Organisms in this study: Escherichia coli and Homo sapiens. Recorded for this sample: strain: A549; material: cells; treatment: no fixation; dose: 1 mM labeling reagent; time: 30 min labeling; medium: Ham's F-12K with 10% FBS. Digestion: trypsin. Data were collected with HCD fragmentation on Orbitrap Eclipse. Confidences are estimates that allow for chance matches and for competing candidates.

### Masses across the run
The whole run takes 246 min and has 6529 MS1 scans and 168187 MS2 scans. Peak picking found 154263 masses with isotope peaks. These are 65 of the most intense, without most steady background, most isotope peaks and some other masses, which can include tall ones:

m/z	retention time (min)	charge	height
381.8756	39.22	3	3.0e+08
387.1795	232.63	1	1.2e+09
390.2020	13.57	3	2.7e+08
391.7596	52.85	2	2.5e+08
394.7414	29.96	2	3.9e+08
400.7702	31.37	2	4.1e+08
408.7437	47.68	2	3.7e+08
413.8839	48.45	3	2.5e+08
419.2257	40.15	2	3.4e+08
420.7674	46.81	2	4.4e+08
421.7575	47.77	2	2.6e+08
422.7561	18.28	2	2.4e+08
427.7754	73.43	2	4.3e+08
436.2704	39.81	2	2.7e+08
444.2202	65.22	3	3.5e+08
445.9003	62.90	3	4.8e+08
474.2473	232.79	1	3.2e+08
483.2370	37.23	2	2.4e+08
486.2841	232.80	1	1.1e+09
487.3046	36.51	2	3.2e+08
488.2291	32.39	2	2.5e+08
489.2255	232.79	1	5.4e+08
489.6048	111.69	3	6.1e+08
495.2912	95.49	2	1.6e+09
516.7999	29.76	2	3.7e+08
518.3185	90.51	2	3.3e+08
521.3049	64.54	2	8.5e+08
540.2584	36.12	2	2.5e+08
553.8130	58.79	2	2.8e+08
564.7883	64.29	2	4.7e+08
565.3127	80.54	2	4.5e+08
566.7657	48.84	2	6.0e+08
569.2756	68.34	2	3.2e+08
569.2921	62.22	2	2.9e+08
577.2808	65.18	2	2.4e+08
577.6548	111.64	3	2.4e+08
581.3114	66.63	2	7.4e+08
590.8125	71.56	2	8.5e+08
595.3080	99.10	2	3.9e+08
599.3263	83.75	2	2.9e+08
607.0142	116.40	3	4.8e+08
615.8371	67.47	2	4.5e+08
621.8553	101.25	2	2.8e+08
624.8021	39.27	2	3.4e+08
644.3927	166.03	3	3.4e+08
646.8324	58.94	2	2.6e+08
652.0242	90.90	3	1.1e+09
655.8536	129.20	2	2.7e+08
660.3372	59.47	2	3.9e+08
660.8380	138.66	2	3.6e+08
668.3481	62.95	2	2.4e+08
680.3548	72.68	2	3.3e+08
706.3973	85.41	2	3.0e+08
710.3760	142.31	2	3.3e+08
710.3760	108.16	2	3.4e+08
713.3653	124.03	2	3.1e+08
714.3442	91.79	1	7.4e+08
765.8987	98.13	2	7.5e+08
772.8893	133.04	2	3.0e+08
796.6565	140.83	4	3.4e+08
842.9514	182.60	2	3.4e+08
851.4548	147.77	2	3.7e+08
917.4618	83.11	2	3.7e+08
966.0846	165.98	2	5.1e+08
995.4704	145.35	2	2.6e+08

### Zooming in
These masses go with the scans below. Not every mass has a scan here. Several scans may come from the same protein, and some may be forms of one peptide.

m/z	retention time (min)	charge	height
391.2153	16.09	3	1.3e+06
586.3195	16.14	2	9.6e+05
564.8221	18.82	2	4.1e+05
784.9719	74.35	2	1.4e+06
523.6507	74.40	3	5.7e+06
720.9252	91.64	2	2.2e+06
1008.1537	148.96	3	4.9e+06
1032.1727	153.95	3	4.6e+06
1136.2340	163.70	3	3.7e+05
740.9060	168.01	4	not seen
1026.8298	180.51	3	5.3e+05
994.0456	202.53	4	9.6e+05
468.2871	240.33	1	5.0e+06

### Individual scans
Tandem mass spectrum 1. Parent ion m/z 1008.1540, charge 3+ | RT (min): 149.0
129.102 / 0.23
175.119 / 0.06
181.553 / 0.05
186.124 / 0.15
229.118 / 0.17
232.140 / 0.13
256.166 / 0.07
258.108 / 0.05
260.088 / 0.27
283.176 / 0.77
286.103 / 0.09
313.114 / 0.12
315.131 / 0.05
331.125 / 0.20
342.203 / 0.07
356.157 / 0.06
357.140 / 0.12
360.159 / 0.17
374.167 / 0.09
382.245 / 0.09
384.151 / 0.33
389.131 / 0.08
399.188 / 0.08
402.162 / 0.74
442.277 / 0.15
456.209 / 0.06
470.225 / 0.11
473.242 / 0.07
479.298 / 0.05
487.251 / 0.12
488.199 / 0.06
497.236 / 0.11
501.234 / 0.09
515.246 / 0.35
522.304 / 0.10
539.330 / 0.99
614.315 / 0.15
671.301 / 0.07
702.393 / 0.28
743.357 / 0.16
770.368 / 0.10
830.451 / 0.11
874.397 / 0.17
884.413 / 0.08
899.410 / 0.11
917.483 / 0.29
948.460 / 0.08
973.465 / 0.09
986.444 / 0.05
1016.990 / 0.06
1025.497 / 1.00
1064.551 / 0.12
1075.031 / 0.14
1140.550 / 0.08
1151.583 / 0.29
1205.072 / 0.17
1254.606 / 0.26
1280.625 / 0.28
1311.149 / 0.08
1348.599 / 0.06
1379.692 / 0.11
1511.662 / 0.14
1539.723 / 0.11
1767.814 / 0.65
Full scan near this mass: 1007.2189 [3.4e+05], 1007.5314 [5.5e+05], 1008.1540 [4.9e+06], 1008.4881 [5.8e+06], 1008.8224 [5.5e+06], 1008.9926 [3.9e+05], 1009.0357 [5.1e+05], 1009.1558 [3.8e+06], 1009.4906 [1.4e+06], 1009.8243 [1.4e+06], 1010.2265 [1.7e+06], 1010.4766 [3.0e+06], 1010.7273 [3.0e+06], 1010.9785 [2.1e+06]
Shortlist: {"SGDAAIVEMVPGKPMC(+57.02)VESFSQYPPLGR": "99%"}
Peaks accounted for: 175.119 = y1; 186.124 = internal GK; 229.118 = internal VE; 232.140 = y2; 256.166 = internal AAI; 258.108 = internal DAA; 260.088 = b3; 283.176 = internal PGK; 313.114 = b4-H2O; 315.131 = internal GDAA; 331.125 = b4; 342.203 = internal IVE; 360.159 = internal VEM; 374.167 = a5; 382.245 = internal VPGK; 384.151 = b5-H2O; 389.131 = internal PMC(+57.02); 402.162 = b5; 442.277 = y4; 473.242 = internal IVEM; 487.251 = a6; 488.199 = internal PMC(+57.02)V; 497.236 = b6-H2O; 515.246 = b6; 522.304 = y5-NH3; 539.330 = y5; 614.315 = b7; 671.301 = internal PGKPMC(+57.02); 702.393 = y6; 743.357 = b8; 770.368 = y13^2+; 830.451 = y7; 874.397 = b9; 884.413 = y15^2+; 917.483 = y8; 948.460 = y16^2+; 973.465 = b10; 1016.990 = y18-NH3^2+; 1025.497 = y18^2+; 1064.551 = y9; 1075.031 = y19^2+; 1140.550 = y20^2+; 1151.583 = y10; 1205.072 = y21^2+; 1254.606 = y22^2+; 1280.625 = y11; 1311.149 = y23^2+; 1379.692 = y12; 1539.723 = y13; 1767.814 = y15

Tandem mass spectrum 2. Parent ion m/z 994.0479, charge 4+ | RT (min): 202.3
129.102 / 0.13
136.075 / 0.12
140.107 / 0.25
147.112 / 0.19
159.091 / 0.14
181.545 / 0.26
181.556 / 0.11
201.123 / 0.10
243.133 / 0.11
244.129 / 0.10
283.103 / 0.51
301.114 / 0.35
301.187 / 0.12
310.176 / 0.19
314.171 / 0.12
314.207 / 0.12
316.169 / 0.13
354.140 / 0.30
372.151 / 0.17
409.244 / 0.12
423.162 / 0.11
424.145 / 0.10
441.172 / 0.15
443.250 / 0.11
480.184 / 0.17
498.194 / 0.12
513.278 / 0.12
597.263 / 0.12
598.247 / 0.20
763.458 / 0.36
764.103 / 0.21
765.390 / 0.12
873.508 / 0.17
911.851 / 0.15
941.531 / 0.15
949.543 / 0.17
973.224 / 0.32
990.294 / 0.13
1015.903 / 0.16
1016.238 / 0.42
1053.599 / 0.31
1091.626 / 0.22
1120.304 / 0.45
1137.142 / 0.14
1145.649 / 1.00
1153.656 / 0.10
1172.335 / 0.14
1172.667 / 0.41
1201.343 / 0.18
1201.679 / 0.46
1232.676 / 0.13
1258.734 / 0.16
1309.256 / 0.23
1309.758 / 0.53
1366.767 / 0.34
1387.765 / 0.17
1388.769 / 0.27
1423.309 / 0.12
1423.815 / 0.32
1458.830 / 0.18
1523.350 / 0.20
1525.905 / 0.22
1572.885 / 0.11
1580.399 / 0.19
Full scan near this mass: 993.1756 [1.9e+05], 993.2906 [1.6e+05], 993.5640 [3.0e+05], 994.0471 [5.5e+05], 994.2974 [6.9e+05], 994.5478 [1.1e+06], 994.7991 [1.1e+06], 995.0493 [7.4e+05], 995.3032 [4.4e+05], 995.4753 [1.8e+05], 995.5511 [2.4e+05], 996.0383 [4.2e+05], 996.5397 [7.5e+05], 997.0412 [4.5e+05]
Shortlist: {"EGNASGVSLLEALDTILPPTRPTDK(+56.03)PLRLPLQDVYK": "40%"}
Peaks accounted for: 129.102 = y1-H2O; 136.075 = imm. Y; 147.112 = y1; 201.123 = internal SL; 243.133 = internal LE; 244.129 = internal SGV; 283.103 = b3-H2O; 301.114 = b3; 310.176 = y2; 314.171 = internal LEA; 314.207 = internal SLL; 354.140 = b4-H2O; 372.151 = b4; 409.244 = y3; 441.172 = b5-H2O; 443.250 = internal SLLE; 498.194 = b6-H2O; 597.263 = b7-H2O; 598.247 = b7-NH3; 763.458 = y12^2+; 764.103 = y19^3+; 1015.903 = y26^3+; 1016.238 = y26^3+ isotope; 1053.599 = y27^3+; 1120.304 = y29^3+; 1137.142 = y19-NH3^2+; 1145.649 = y19^2+; 1172.335 = y31^3+; 1172.667 = y31^3+ isotope; 1201.343 = y32^3+; 1201.679 = y32^3+ isotope; 1258.734 = y21^2+; 1309.256 = y22^2+; 1309.758 = y22^2+ isotope; 1366.767 = y23^2+; 1423.309 = y24^2+; 1423.815 = y24^2+ isotope; 1458.830 = y25^2+; 1523.350 = y26^2+; 1525.905 = y12

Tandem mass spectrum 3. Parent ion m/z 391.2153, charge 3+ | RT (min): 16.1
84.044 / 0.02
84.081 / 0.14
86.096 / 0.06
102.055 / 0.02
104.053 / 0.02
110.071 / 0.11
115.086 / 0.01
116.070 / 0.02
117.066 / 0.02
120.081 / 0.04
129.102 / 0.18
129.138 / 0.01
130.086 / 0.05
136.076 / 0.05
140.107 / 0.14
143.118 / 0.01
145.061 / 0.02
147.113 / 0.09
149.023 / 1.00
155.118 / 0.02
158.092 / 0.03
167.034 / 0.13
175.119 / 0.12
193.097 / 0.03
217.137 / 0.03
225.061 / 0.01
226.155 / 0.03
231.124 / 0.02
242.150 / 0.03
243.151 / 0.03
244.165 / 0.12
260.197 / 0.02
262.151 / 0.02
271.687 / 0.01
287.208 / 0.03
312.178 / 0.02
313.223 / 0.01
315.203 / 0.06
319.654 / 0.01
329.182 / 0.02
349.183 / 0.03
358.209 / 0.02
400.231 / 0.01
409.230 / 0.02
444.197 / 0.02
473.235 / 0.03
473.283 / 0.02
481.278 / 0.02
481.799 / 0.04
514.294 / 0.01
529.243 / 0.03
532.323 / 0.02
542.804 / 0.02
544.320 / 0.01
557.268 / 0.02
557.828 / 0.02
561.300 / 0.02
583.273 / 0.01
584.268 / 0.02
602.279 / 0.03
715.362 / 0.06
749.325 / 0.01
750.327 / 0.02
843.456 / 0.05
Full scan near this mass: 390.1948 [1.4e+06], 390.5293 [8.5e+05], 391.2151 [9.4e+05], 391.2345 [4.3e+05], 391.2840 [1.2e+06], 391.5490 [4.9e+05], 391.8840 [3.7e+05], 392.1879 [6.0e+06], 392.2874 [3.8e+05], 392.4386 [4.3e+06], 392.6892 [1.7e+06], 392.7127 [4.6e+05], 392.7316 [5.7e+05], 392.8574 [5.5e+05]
Shortlist: {"SGK(+56.03)KLEDNPK": "90%"}
Peaks accounted for: 84.044 = imm. E-H2O; 84.081 = imm. K-NH3; 86.096 = imm. L/I; 102.055 = imm. E; 117.066 = a2; 129.102 = y1-H2O; 130.086 = y1-NH3; 145.061 = b2; 147.113 = y1; 226.155 = y2-H2O; 244.165 = y2; 329.182 = b3; 349.183 = y6-H2O^2+; 358.209 = y3; 473.235 = y4; 514.294 = y8^2+; 542.804 = y9^2+; 584.268 = y5-H2O; 602.279 = y5; 715.362 = y6; 843.456 = y7

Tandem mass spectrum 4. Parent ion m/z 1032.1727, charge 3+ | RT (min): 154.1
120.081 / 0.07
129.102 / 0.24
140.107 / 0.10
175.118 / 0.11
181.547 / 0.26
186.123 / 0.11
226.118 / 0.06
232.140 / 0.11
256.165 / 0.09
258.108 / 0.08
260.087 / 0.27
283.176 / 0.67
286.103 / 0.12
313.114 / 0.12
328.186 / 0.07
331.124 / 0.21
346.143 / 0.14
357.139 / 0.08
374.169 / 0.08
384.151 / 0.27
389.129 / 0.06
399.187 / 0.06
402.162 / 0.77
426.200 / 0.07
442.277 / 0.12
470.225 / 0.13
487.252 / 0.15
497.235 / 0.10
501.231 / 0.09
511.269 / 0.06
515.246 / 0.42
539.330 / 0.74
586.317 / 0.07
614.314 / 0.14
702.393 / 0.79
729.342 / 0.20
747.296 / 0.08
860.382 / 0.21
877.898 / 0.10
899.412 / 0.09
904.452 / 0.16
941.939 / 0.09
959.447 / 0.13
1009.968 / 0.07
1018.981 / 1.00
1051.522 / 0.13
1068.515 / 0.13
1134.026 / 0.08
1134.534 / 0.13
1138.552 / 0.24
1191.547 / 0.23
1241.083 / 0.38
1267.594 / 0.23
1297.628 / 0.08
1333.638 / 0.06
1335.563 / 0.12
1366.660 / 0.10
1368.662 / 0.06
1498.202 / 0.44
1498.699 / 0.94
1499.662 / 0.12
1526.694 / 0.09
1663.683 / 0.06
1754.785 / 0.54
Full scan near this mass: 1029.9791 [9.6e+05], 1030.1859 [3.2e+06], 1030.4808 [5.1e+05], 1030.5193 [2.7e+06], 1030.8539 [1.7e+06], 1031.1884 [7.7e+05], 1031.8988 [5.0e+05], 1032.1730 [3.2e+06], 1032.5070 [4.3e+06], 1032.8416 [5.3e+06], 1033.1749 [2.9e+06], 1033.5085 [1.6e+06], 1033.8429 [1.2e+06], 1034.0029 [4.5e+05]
Shortlist: {"SGDAAIVEM(+15.99)VPGK(+56.03)PMC(+57.02)VESFSQYPPLGR": "30%", "SGDAAIVEMVPGK(+56.03)PM(+15.99)C(+57.02)VESFSQYPPLGR": "10%"}
These differ only in where the modification sits.
Peaks accounted for, assuming the first: 120.081 = imm. F; 175.118 = y1; 232.140 = y2; 256.165 = internal AAI; 258.108 = internal DAA; 260.087 = b3; 313.114 = b4-H2O; 331.124 = b4; 374.169 = a5; 384.151 = b5-H2O; 389.129 = internal PMC(+57.02); 402.162 = b5; 442.277 = y4; 487.252 = a6; 497.235 = b6-H2O; 515.246 = b6; 539.330 = y5; 586.317 = a7; 614.314 = b7; 702.393 = y6; 899.412 = b17-NH3^2+; 1241.083 = y21^2+

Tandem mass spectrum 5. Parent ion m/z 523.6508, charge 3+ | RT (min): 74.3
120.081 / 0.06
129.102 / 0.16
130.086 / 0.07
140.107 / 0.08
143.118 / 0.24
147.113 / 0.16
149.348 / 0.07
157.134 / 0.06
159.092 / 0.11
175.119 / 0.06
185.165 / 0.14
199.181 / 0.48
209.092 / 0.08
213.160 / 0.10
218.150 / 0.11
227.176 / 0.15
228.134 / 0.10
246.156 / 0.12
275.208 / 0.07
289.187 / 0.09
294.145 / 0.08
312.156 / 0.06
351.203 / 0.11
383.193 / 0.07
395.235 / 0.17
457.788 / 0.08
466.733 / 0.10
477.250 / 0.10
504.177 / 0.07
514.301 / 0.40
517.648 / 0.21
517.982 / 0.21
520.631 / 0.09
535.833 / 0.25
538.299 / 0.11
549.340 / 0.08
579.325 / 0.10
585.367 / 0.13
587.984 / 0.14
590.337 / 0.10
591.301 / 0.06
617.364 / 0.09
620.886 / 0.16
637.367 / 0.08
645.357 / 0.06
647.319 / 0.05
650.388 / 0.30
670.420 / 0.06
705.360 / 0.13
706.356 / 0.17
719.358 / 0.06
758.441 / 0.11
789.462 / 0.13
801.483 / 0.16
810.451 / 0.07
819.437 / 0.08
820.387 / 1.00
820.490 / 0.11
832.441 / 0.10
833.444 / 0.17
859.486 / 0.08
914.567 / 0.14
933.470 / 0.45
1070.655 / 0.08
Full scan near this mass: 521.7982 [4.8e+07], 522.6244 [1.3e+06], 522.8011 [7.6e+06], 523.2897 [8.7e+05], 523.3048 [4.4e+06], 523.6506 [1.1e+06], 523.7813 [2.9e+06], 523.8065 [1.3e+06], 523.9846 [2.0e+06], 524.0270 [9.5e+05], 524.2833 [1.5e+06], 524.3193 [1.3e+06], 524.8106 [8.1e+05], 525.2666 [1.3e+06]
Shortlist: {"QTVAVGVIK(+56.03)NVEKK": "90%"}
Peaks accounted for: 129.102 = y1-H2O; 130.086 = y1-NH3; 147.113 = y1; 228.134 = internal AVG; 275.208 = y2; 312.156 = b3-NH3; 383.193 = b4-NH3; 457.788 = y7^2+; 517.648 = parent-H2O^3+; 517.982 = parent-H2O^3+ isotope; 535.833 = y9^2+; 538.299 = b6-H2O; 585.367 = y10^2+; 617.364 = y5; 620.886 = y11^2+; 637.367 = b7-H2O; 670.420 = y12^2+; 801.483 = y6; 914.567 = y7; 1070.655 = y9

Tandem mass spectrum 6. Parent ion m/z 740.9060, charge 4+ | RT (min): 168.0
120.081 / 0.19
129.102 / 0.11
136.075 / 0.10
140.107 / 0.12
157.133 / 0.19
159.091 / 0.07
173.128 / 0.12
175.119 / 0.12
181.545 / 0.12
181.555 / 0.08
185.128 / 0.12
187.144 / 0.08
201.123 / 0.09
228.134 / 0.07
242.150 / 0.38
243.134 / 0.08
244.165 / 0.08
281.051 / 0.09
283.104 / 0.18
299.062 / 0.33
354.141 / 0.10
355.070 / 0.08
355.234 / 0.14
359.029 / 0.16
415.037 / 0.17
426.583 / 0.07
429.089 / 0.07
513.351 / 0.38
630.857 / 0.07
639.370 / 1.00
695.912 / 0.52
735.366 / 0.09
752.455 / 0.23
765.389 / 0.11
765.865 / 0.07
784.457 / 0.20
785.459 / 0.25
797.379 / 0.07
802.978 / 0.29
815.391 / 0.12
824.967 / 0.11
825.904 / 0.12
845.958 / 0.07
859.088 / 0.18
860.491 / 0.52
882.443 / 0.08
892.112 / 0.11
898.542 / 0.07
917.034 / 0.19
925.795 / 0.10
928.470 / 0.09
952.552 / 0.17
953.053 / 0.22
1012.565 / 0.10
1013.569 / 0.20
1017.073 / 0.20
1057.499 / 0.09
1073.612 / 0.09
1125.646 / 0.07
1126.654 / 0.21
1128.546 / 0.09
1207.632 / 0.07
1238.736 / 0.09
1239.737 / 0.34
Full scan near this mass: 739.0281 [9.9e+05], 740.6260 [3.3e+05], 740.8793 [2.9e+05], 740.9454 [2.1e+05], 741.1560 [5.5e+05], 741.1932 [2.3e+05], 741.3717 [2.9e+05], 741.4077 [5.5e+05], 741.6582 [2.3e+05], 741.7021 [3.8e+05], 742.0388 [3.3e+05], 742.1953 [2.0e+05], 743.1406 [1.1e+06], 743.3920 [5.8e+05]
Shortlist: {"EGNASGVSLLEALDTILPPTRPTDKPLR": "90%"}
Peaks accounted for: 157.133 = internal AL-CO; 173.128 = internal SL-CO; 175.119 = y1; 185.128 = internal AL; 201.123 = internal SL; 243.134 = internal LE; 283.104 = b3-H2O; 354.141 = b4-H2O; 426.583 = y11^3+; 513.351 = y4; 630.857 = y11-NH3^2+; 639.370 = y11^2+; 695.912 = y12^2+; 752.455 = y13^2+; 797.379 = b9-H2O; 802.978 = y14^2+; 815.391 = b9; 860.491 = y15^2+; 917.034 = y16^2+; 928.470 = b10; 952.552 = y17^2+; 953.053 = y17^2+ isotope; 1017.073 = y18^2+; 1073.612 = y19^2+; 1128.546 = b12
Further peaks fit a co-eluting peptide: IQLLDLPGIIEGAK (2+, m/z 740.44): 242.150 = b2; 355.234 = b3; 784.457 = y8; 1012.565 = y10; 1125.646 = y11; 1238.736 = y12

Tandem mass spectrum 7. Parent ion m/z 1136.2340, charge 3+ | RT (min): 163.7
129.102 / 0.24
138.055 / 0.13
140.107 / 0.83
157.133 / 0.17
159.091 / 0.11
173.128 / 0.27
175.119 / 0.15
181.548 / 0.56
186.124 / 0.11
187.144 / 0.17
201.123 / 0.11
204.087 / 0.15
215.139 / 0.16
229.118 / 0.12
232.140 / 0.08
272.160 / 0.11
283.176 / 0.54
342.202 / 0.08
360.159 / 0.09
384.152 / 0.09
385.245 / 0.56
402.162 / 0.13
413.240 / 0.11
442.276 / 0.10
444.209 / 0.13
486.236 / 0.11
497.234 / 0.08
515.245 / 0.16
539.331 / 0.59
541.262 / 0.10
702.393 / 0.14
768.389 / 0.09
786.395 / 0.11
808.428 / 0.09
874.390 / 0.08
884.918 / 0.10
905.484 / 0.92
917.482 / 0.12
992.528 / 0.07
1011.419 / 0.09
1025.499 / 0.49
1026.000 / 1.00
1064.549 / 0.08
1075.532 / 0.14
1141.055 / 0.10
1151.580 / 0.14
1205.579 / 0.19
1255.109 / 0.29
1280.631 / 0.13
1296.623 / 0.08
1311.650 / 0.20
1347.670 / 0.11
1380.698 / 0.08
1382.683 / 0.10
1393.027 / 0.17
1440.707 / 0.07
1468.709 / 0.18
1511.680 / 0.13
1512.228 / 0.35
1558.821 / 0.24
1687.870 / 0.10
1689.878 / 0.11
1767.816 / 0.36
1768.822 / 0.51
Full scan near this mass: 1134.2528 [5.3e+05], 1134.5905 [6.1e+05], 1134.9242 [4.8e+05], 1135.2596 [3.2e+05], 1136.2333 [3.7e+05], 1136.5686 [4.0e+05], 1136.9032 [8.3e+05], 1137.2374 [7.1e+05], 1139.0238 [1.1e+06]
Shortlist: {"SLK(+56.03)SGDAAIVEMVPGKPMC(+57.02)VESFSQYPPLGR": "40%"}
Peaks accounted for: 173.128 = a2; 175.119 = y1; 201.123 = b2; 232.140 = y2; 283.176 = internal PGK; 342.202 = internal IVE; 360.159 = internal VEM; 385.245 = b3; 413.240 = internal AIVE; 442.276 = y4; 444.209 = internal K(+56.03)SGD; 486.236 = internal QYPP; 539.331 = y5; 702.393 = y6; 768.389 = b8-H2O; 786.395 = b8; 917.482 = y8; 1025.499 = y18^2+; 1026.000 = y18^2+ isotope; 1064.549 = y9; 1151.580 = y10; 1280.631 = y11; 1767.816 = y15; 1768.822 = y15 isotope

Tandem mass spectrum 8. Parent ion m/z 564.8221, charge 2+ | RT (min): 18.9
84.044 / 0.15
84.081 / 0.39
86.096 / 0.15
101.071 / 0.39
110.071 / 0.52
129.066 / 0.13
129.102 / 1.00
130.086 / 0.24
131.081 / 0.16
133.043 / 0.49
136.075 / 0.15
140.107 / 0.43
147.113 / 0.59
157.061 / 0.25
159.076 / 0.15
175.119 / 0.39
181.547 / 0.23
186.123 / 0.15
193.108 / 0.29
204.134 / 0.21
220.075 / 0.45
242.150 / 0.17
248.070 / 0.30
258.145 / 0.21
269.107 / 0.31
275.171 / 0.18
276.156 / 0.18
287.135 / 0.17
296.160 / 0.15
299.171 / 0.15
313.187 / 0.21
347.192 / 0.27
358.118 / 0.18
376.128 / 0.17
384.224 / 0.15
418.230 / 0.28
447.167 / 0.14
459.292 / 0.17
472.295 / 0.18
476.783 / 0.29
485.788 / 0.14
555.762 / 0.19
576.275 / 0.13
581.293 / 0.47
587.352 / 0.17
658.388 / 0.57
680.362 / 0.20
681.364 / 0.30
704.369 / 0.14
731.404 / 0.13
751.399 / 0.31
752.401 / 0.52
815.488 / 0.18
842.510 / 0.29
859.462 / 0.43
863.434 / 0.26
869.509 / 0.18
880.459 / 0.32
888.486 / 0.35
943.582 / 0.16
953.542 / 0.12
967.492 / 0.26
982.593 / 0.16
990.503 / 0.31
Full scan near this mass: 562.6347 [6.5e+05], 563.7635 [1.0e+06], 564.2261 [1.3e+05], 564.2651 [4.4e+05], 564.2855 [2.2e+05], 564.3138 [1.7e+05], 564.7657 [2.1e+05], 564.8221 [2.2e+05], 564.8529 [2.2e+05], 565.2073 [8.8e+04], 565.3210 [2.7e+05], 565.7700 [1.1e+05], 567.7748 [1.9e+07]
Shortlist: {"SAQK(+56.03)AQK(+56.03)AGK": "90%"}
Peaks accounted for: 84.044 = imm. Q-NH3; 84.081 = imm. K-NH3; 101.071 = imm. Q; 129.102 = y1-H2O; 130.086 = y1-NH3; 131.081 = a2; 147.113 = y1; 159.076 = b2; 186.123 = y2-H2O; 204.134 = y2; 258.145 = y3-NH3; 275.171 = y3; 287.135 = b3; 459.292 = y4; 485.788 = y8^2+; 587.352 = y5; 658.388 = y6; 842.510 = y7; 953.542 = y8-NH3

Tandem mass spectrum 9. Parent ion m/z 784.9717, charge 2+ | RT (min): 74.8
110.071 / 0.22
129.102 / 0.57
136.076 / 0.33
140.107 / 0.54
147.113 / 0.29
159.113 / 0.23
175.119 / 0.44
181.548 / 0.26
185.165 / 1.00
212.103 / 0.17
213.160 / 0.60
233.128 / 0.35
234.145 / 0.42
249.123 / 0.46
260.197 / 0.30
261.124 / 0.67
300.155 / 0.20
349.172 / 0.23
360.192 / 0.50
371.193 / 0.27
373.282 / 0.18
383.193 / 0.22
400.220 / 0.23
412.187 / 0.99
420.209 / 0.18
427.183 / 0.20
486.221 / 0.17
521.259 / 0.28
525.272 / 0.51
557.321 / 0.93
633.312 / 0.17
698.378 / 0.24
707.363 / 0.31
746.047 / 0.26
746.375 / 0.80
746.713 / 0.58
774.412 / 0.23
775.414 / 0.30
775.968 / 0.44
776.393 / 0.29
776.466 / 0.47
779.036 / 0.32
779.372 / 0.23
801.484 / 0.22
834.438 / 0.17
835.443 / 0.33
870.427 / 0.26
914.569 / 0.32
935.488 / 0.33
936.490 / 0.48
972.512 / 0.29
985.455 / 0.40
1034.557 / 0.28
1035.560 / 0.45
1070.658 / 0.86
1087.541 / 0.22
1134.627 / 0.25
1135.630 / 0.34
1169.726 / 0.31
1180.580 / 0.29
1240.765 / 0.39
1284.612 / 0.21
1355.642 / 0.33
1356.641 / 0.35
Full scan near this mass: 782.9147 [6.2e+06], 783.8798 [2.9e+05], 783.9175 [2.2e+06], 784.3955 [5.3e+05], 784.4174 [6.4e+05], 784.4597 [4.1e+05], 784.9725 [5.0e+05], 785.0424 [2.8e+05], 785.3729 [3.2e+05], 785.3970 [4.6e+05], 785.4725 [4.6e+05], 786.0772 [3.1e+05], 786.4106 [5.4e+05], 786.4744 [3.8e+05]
Shortlist: {"QTVAVGVIK(+56.03)NVEKK": "25%", "QTVAVGVIKNVEK(+56.03)K": "10%"}
These differ only in where the modification sits.
Peaks accounted for, assuming the first: 129.102 = y1-H2O; 147.113 = y1; 212.103 = b2-H2O; 383.193 = b4-NH3; 400.220 = b4; 775.968 = parent-H2O^2+; 776.466 = parent-NH3^2+; 801.484 = y6; 914.569 = y7; 1070.658 = y9; 1169.726 = y10; 1240.765 = y11

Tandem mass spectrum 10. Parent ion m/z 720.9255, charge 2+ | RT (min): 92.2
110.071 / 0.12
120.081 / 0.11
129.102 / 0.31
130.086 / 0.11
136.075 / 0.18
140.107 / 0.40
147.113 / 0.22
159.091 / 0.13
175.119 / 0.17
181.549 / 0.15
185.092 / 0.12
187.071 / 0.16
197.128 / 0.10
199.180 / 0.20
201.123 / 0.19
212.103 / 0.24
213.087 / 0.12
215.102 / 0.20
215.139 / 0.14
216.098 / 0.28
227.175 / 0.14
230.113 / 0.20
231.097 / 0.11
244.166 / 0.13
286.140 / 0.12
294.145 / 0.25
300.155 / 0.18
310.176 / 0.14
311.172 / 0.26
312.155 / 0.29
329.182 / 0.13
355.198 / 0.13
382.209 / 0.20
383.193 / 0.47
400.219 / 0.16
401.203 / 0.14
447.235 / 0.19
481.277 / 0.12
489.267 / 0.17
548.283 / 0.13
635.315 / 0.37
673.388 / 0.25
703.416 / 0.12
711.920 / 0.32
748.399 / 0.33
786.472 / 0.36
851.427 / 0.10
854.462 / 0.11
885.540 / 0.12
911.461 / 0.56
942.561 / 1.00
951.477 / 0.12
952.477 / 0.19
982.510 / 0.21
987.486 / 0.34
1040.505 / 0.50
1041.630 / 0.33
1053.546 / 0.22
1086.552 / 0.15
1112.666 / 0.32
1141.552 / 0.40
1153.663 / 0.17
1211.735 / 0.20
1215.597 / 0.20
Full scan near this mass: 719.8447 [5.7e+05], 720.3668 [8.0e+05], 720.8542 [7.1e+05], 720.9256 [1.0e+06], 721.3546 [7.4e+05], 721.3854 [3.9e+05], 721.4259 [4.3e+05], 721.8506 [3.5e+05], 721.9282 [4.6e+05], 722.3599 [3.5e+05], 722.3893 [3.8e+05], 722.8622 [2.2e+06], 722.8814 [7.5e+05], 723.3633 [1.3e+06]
Relative to scan 5, the neutral mass is about 128.09 Da lighter. The peaks in common include that scan's y1. Moved by the same mass: that scan's y5 to 489.267 (y4 here), y6 to 673.388 (y5 here), y7 to 786.472 (y6 here), y9 to 942.561 (y8 here).
Shortlist: {"QTVAVGVIK(+56.03)NVEK": "90%"}
Peaks accounted for: 129.102 = y1-H2O; 130.086 = y1-NH3; 147.113 = y1; 212.103 = b2-H2O; 213.087 = b2-NH3; 230.113 = b2; 311.172 = b3-H2O; 312.155 = b3-NH3; 329.182 = b3; 382.209 = b4-H2O; 383.193 = b4-NH3; 400.219 = b4; 481.277 = b5-H2O; 489.267 = y4; 673.388 = y5; 711.920 = parent-H2O^2+; 786.472 = y6; 885.540 = y7; 942.561 = y8; 1041.630 = y9; 1112.666 = y10; 1211.735 = y11

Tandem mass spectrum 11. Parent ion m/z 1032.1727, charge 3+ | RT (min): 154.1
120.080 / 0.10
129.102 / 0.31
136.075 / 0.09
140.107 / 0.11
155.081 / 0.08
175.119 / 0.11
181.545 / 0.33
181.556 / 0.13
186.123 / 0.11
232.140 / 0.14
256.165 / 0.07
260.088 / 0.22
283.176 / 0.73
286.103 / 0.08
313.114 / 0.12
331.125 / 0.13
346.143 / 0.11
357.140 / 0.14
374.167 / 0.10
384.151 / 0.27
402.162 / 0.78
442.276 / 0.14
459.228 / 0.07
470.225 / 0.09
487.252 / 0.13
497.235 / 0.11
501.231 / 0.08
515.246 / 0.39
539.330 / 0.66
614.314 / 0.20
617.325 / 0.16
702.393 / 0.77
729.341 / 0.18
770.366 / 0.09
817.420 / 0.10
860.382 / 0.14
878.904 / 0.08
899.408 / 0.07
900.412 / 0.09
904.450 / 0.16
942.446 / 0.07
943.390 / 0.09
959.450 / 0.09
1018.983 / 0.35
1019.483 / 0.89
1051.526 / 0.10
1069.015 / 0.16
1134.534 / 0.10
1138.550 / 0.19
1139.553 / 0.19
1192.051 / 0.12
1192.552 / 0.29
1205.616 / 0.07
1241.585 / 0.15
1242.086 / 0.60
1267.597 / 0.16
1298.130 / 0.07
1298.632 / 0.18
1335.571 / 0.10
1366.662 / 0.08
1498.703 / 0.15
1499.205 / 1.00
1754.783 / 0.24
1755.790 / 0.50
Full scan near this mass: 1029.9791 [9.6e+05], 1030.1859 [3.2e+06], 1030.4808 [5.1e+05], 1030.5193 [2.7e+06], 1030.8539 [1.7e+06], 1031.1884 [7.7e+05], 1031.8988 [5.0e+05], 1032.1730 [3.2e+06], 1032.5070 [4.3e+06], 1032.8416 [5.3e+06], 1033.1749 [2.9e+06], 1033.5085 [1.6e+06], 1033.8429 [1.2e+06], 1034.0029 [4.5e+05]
Shortlist: {"SGDAAIVEM(+15.99)VPGK(+56.03)PMC(+57.02)VESFSQYPPLGR": "25%", "SGDAAIVEMVPGK(+56.03)PM(+15.99)C(+57.02)VESFSQYPPLGR": "15%"}
These differ only in where the modification sits.
Peaks accounted for, assuming the first: 120.080 = imm. F; 136.075 = imm. Y; 175.119 = y1; 232.140 = y2; 256.165 = internal AAI; 260.088 = b3; 313.114 = b4-H2O; 331.125 = b4; 374.167 = a5; 384.151 = b5-H2O; 402.162 = b5; 442.276 = y4; 487.252 = a6; 497.235 = b6-H2O; 515.246 = b6; 539.330 = y5; 614.314 = b7; 702.393 = y6; 770.366 = y13^2+; 899.408 = b17-NH3^2+

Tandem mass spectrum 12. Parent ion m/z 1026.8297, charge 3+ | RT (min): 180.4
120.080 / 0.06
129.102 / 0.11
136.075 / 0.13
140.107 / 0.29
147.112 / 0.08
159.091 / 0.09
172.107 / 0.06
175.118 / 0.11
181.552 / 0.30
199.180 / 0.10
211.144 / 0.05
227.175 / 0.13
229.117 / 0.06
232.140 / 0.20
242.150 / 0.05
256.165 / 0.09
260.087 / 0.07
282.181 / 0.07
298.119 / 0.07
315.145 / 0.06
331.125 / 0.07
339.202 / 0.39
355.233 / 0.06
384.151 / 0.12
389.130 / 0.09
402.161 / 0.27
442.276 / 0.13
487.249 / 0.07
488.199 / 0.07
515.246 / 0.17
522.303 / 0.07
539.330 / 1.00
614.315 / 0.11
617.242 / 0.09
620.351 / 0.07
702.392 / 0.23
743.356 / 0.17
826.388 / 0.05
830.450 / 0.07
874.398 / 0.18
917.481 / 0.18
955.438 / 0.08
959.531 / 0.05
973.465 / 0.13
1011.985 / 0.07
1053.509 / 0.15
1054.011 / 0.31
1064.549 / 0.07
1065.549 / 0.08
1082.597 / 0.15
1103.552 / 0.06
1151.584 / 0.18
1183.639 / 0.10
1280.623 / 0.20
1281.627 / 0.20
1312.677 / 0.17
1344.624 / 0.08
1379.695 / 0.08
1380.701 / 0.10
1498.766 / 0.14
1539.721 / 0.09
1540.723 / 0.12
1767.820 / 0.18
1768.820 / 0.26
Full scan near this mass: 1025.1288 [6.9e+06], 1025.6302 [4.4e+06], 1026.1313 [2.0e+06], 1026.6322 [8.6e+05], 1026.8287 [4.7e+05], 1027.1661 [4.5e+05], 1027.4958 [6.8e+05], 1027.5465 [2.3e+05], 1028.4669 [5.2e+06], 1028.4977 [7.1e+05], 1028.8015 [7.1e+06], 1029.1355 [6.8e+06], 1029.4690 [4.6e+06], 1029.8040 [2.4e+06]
Relative to scan 1, this peptide measures about 56.03 Da heavier. Shared peaks include that scan's y7, y8, y9, y10, y11, y12, y13 and y15. Shifted by that mass, divided by the ion's charge: that scan's y18^2+ to 1053.509.
Shortlist: {"SGDAAIVEMVPGK(+56.03)PMC(+57.02)VESFSQYPPLGR": "90%"}
Peaks accounted for: 120.080 = imm. F; 136.075 = imm. Y; 175.118 = y1; 211.144 = internal PL; 229.117 = internal VE; 232.140 = y2; 242.150 = internal GK(+56.03); 256.165 = internal AAI; 260.087 = b3; 282.181 = internal K(+56.03)P; 331.125 = b4; 339.202 = internal PGK(+56.03); 355.233 = internal AAIV; 384.151 = b5-H2O; 389.130 = internal PMC(+57.02); 402.161 = b5; 442.276 = y4; 487.249 = a6; 488.199 = internal PMC(+57.02)V; 515.246 = b6; 522.303 = y5-NH3; 539.330 = y5; 614.315 = b7; 617.242 = internal PMC(+57.02)VE; 702.392 = y6; 743.356 = b8; 830.450 = y7; 874.398 = b9; 917.481 = y8; 973.465 = b10; 1053.509 = y18^2+; 1054.011 = y18^2+ isotope; 1064.549 = y9; 1065.549 = y9 isotope; 1151.584 = y10; 1280.623 = y11; 1281.627 = y11 isotope; 1379.695 = y12; 1380.701 = y12 isotope; 1539.721 = y13; 1540.723 = y13 isotope; 1767.820 = y15; 1768.820 = y15 isotope

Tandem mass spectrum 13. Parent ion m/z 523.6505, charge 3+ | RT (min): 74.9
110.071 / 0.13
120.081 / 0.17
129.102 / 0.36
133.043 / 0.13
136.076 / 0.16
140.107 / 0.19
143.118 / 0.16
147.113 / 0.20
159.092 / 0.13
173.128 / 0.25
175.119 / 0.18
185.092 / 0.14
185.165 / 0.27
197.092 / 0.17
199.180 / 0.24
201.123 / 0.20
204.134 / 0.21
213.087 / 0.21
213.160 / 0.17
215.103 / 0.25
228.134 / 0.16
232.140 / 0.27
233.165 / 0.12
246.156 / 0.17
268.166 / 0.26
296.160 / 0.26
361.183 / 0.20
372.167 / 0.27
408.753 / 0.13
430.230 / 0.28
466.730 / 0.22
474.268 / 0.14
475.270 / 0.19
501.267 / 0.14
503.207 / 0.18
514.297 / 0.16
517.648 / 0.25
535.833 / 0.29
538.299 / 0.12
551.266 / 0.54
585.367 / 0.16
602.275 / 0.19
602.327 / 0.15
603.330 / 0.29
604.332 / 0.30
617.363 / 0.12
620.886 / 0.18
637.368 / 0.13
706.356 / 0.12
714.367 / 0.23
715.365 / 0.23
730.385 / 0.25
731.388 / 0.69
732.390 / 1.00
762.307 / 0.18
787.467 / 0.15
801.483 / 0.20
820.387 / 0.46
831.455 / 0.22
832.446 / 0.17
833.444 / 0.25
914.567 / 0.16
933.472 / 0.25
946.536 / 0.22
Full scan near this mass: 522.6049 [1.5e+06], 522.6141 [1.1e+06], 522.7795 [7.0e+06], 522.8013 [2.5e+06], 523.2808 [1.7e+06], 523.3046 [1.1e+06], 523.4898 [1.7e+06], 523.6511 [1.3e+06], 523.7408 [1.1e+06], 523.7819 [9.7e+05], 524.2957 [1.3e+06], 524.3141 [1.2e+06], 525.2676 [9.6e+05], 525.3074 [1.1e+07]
Shortlist: {"QTVAVGVIK(+56.03)NVEKK": "40%"}
Peaks accounted for: 129.102 = y1-H2O; 147.113 = y1; 213.087 = b2-NH3; 517.648 = parent-H2O^3+; 535.833 = y9^2+; 538.299 = b6-H2O; 585.367 = y10^2+; 617.363 = y5; 620.886 = y11^2+; 637.368 = b7-H2O; 801.483 = y6; 914.567 = y7

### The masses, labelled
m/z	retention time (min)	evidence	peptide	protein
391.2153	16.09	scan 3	SGK(+56.03)KLEDNPK	EEF1A2
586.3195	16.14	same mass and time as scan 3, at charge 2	SGK(+56.03)KLEDNPK	EEF1A2
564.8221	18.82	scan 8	SAQK(+56.03)AQK(+56.03)AGK	EEF1A2
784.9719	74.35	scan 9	QTVAVGVIK(+56.03)NVEKK (only a guess)	EEF1A2, if the peptide is right
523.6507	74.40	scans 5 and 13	QTVAVGVIK(+56.03)NVEKK	EEF1A2
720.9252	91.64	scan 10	QTVAVGVIK(+56.03)NVEK	EEF1A2
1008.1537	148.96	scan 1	SGDAAIVEMVPGKPMC(+57.02)VESFSQYPPLGR	EEF1A2
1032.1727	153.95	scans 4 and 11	SGDAAIVEM(+15.99)VPGK(+56.03)PMC(+57.02)VESFSQYPPLGR (only a guess)	EEF1A2, if the peptide is right
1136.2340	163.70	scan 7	SLK(+56.03)SGDAAIVEMVPGKPMC(+57.02)VESFSQYPPLGR (only a guess)	EEF1A2, if the peptide is right
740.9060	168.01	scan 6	EGNASGVSLLEALDTILPPTRPTDKPLR	EEF1A2
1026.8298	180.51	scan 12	SGDAAIVEMVPGK(+56.03)PMC(+57.02)VESFSQYPPLGR	EEF1A2
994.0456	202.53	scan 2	EGNASGVSLLEALDTILPPTRPTDK(+56.03)PLRLPLQDVYK (only a guess)	EEF1A2, if the peptide is right
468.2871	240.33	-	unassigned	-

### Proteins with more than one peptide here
- Scans 1, 3, 5, 6, 8, 10 and 12: 6 peptides of Elongation factor 1-alpha 2 (EEF1A2, Q05639). These scans cover residues 220-247, 383-392, 396-423, 431-444 and 454-463 of its 463 residues. Scans 2, 4, 7, 9, 11 and 13 may belong here too.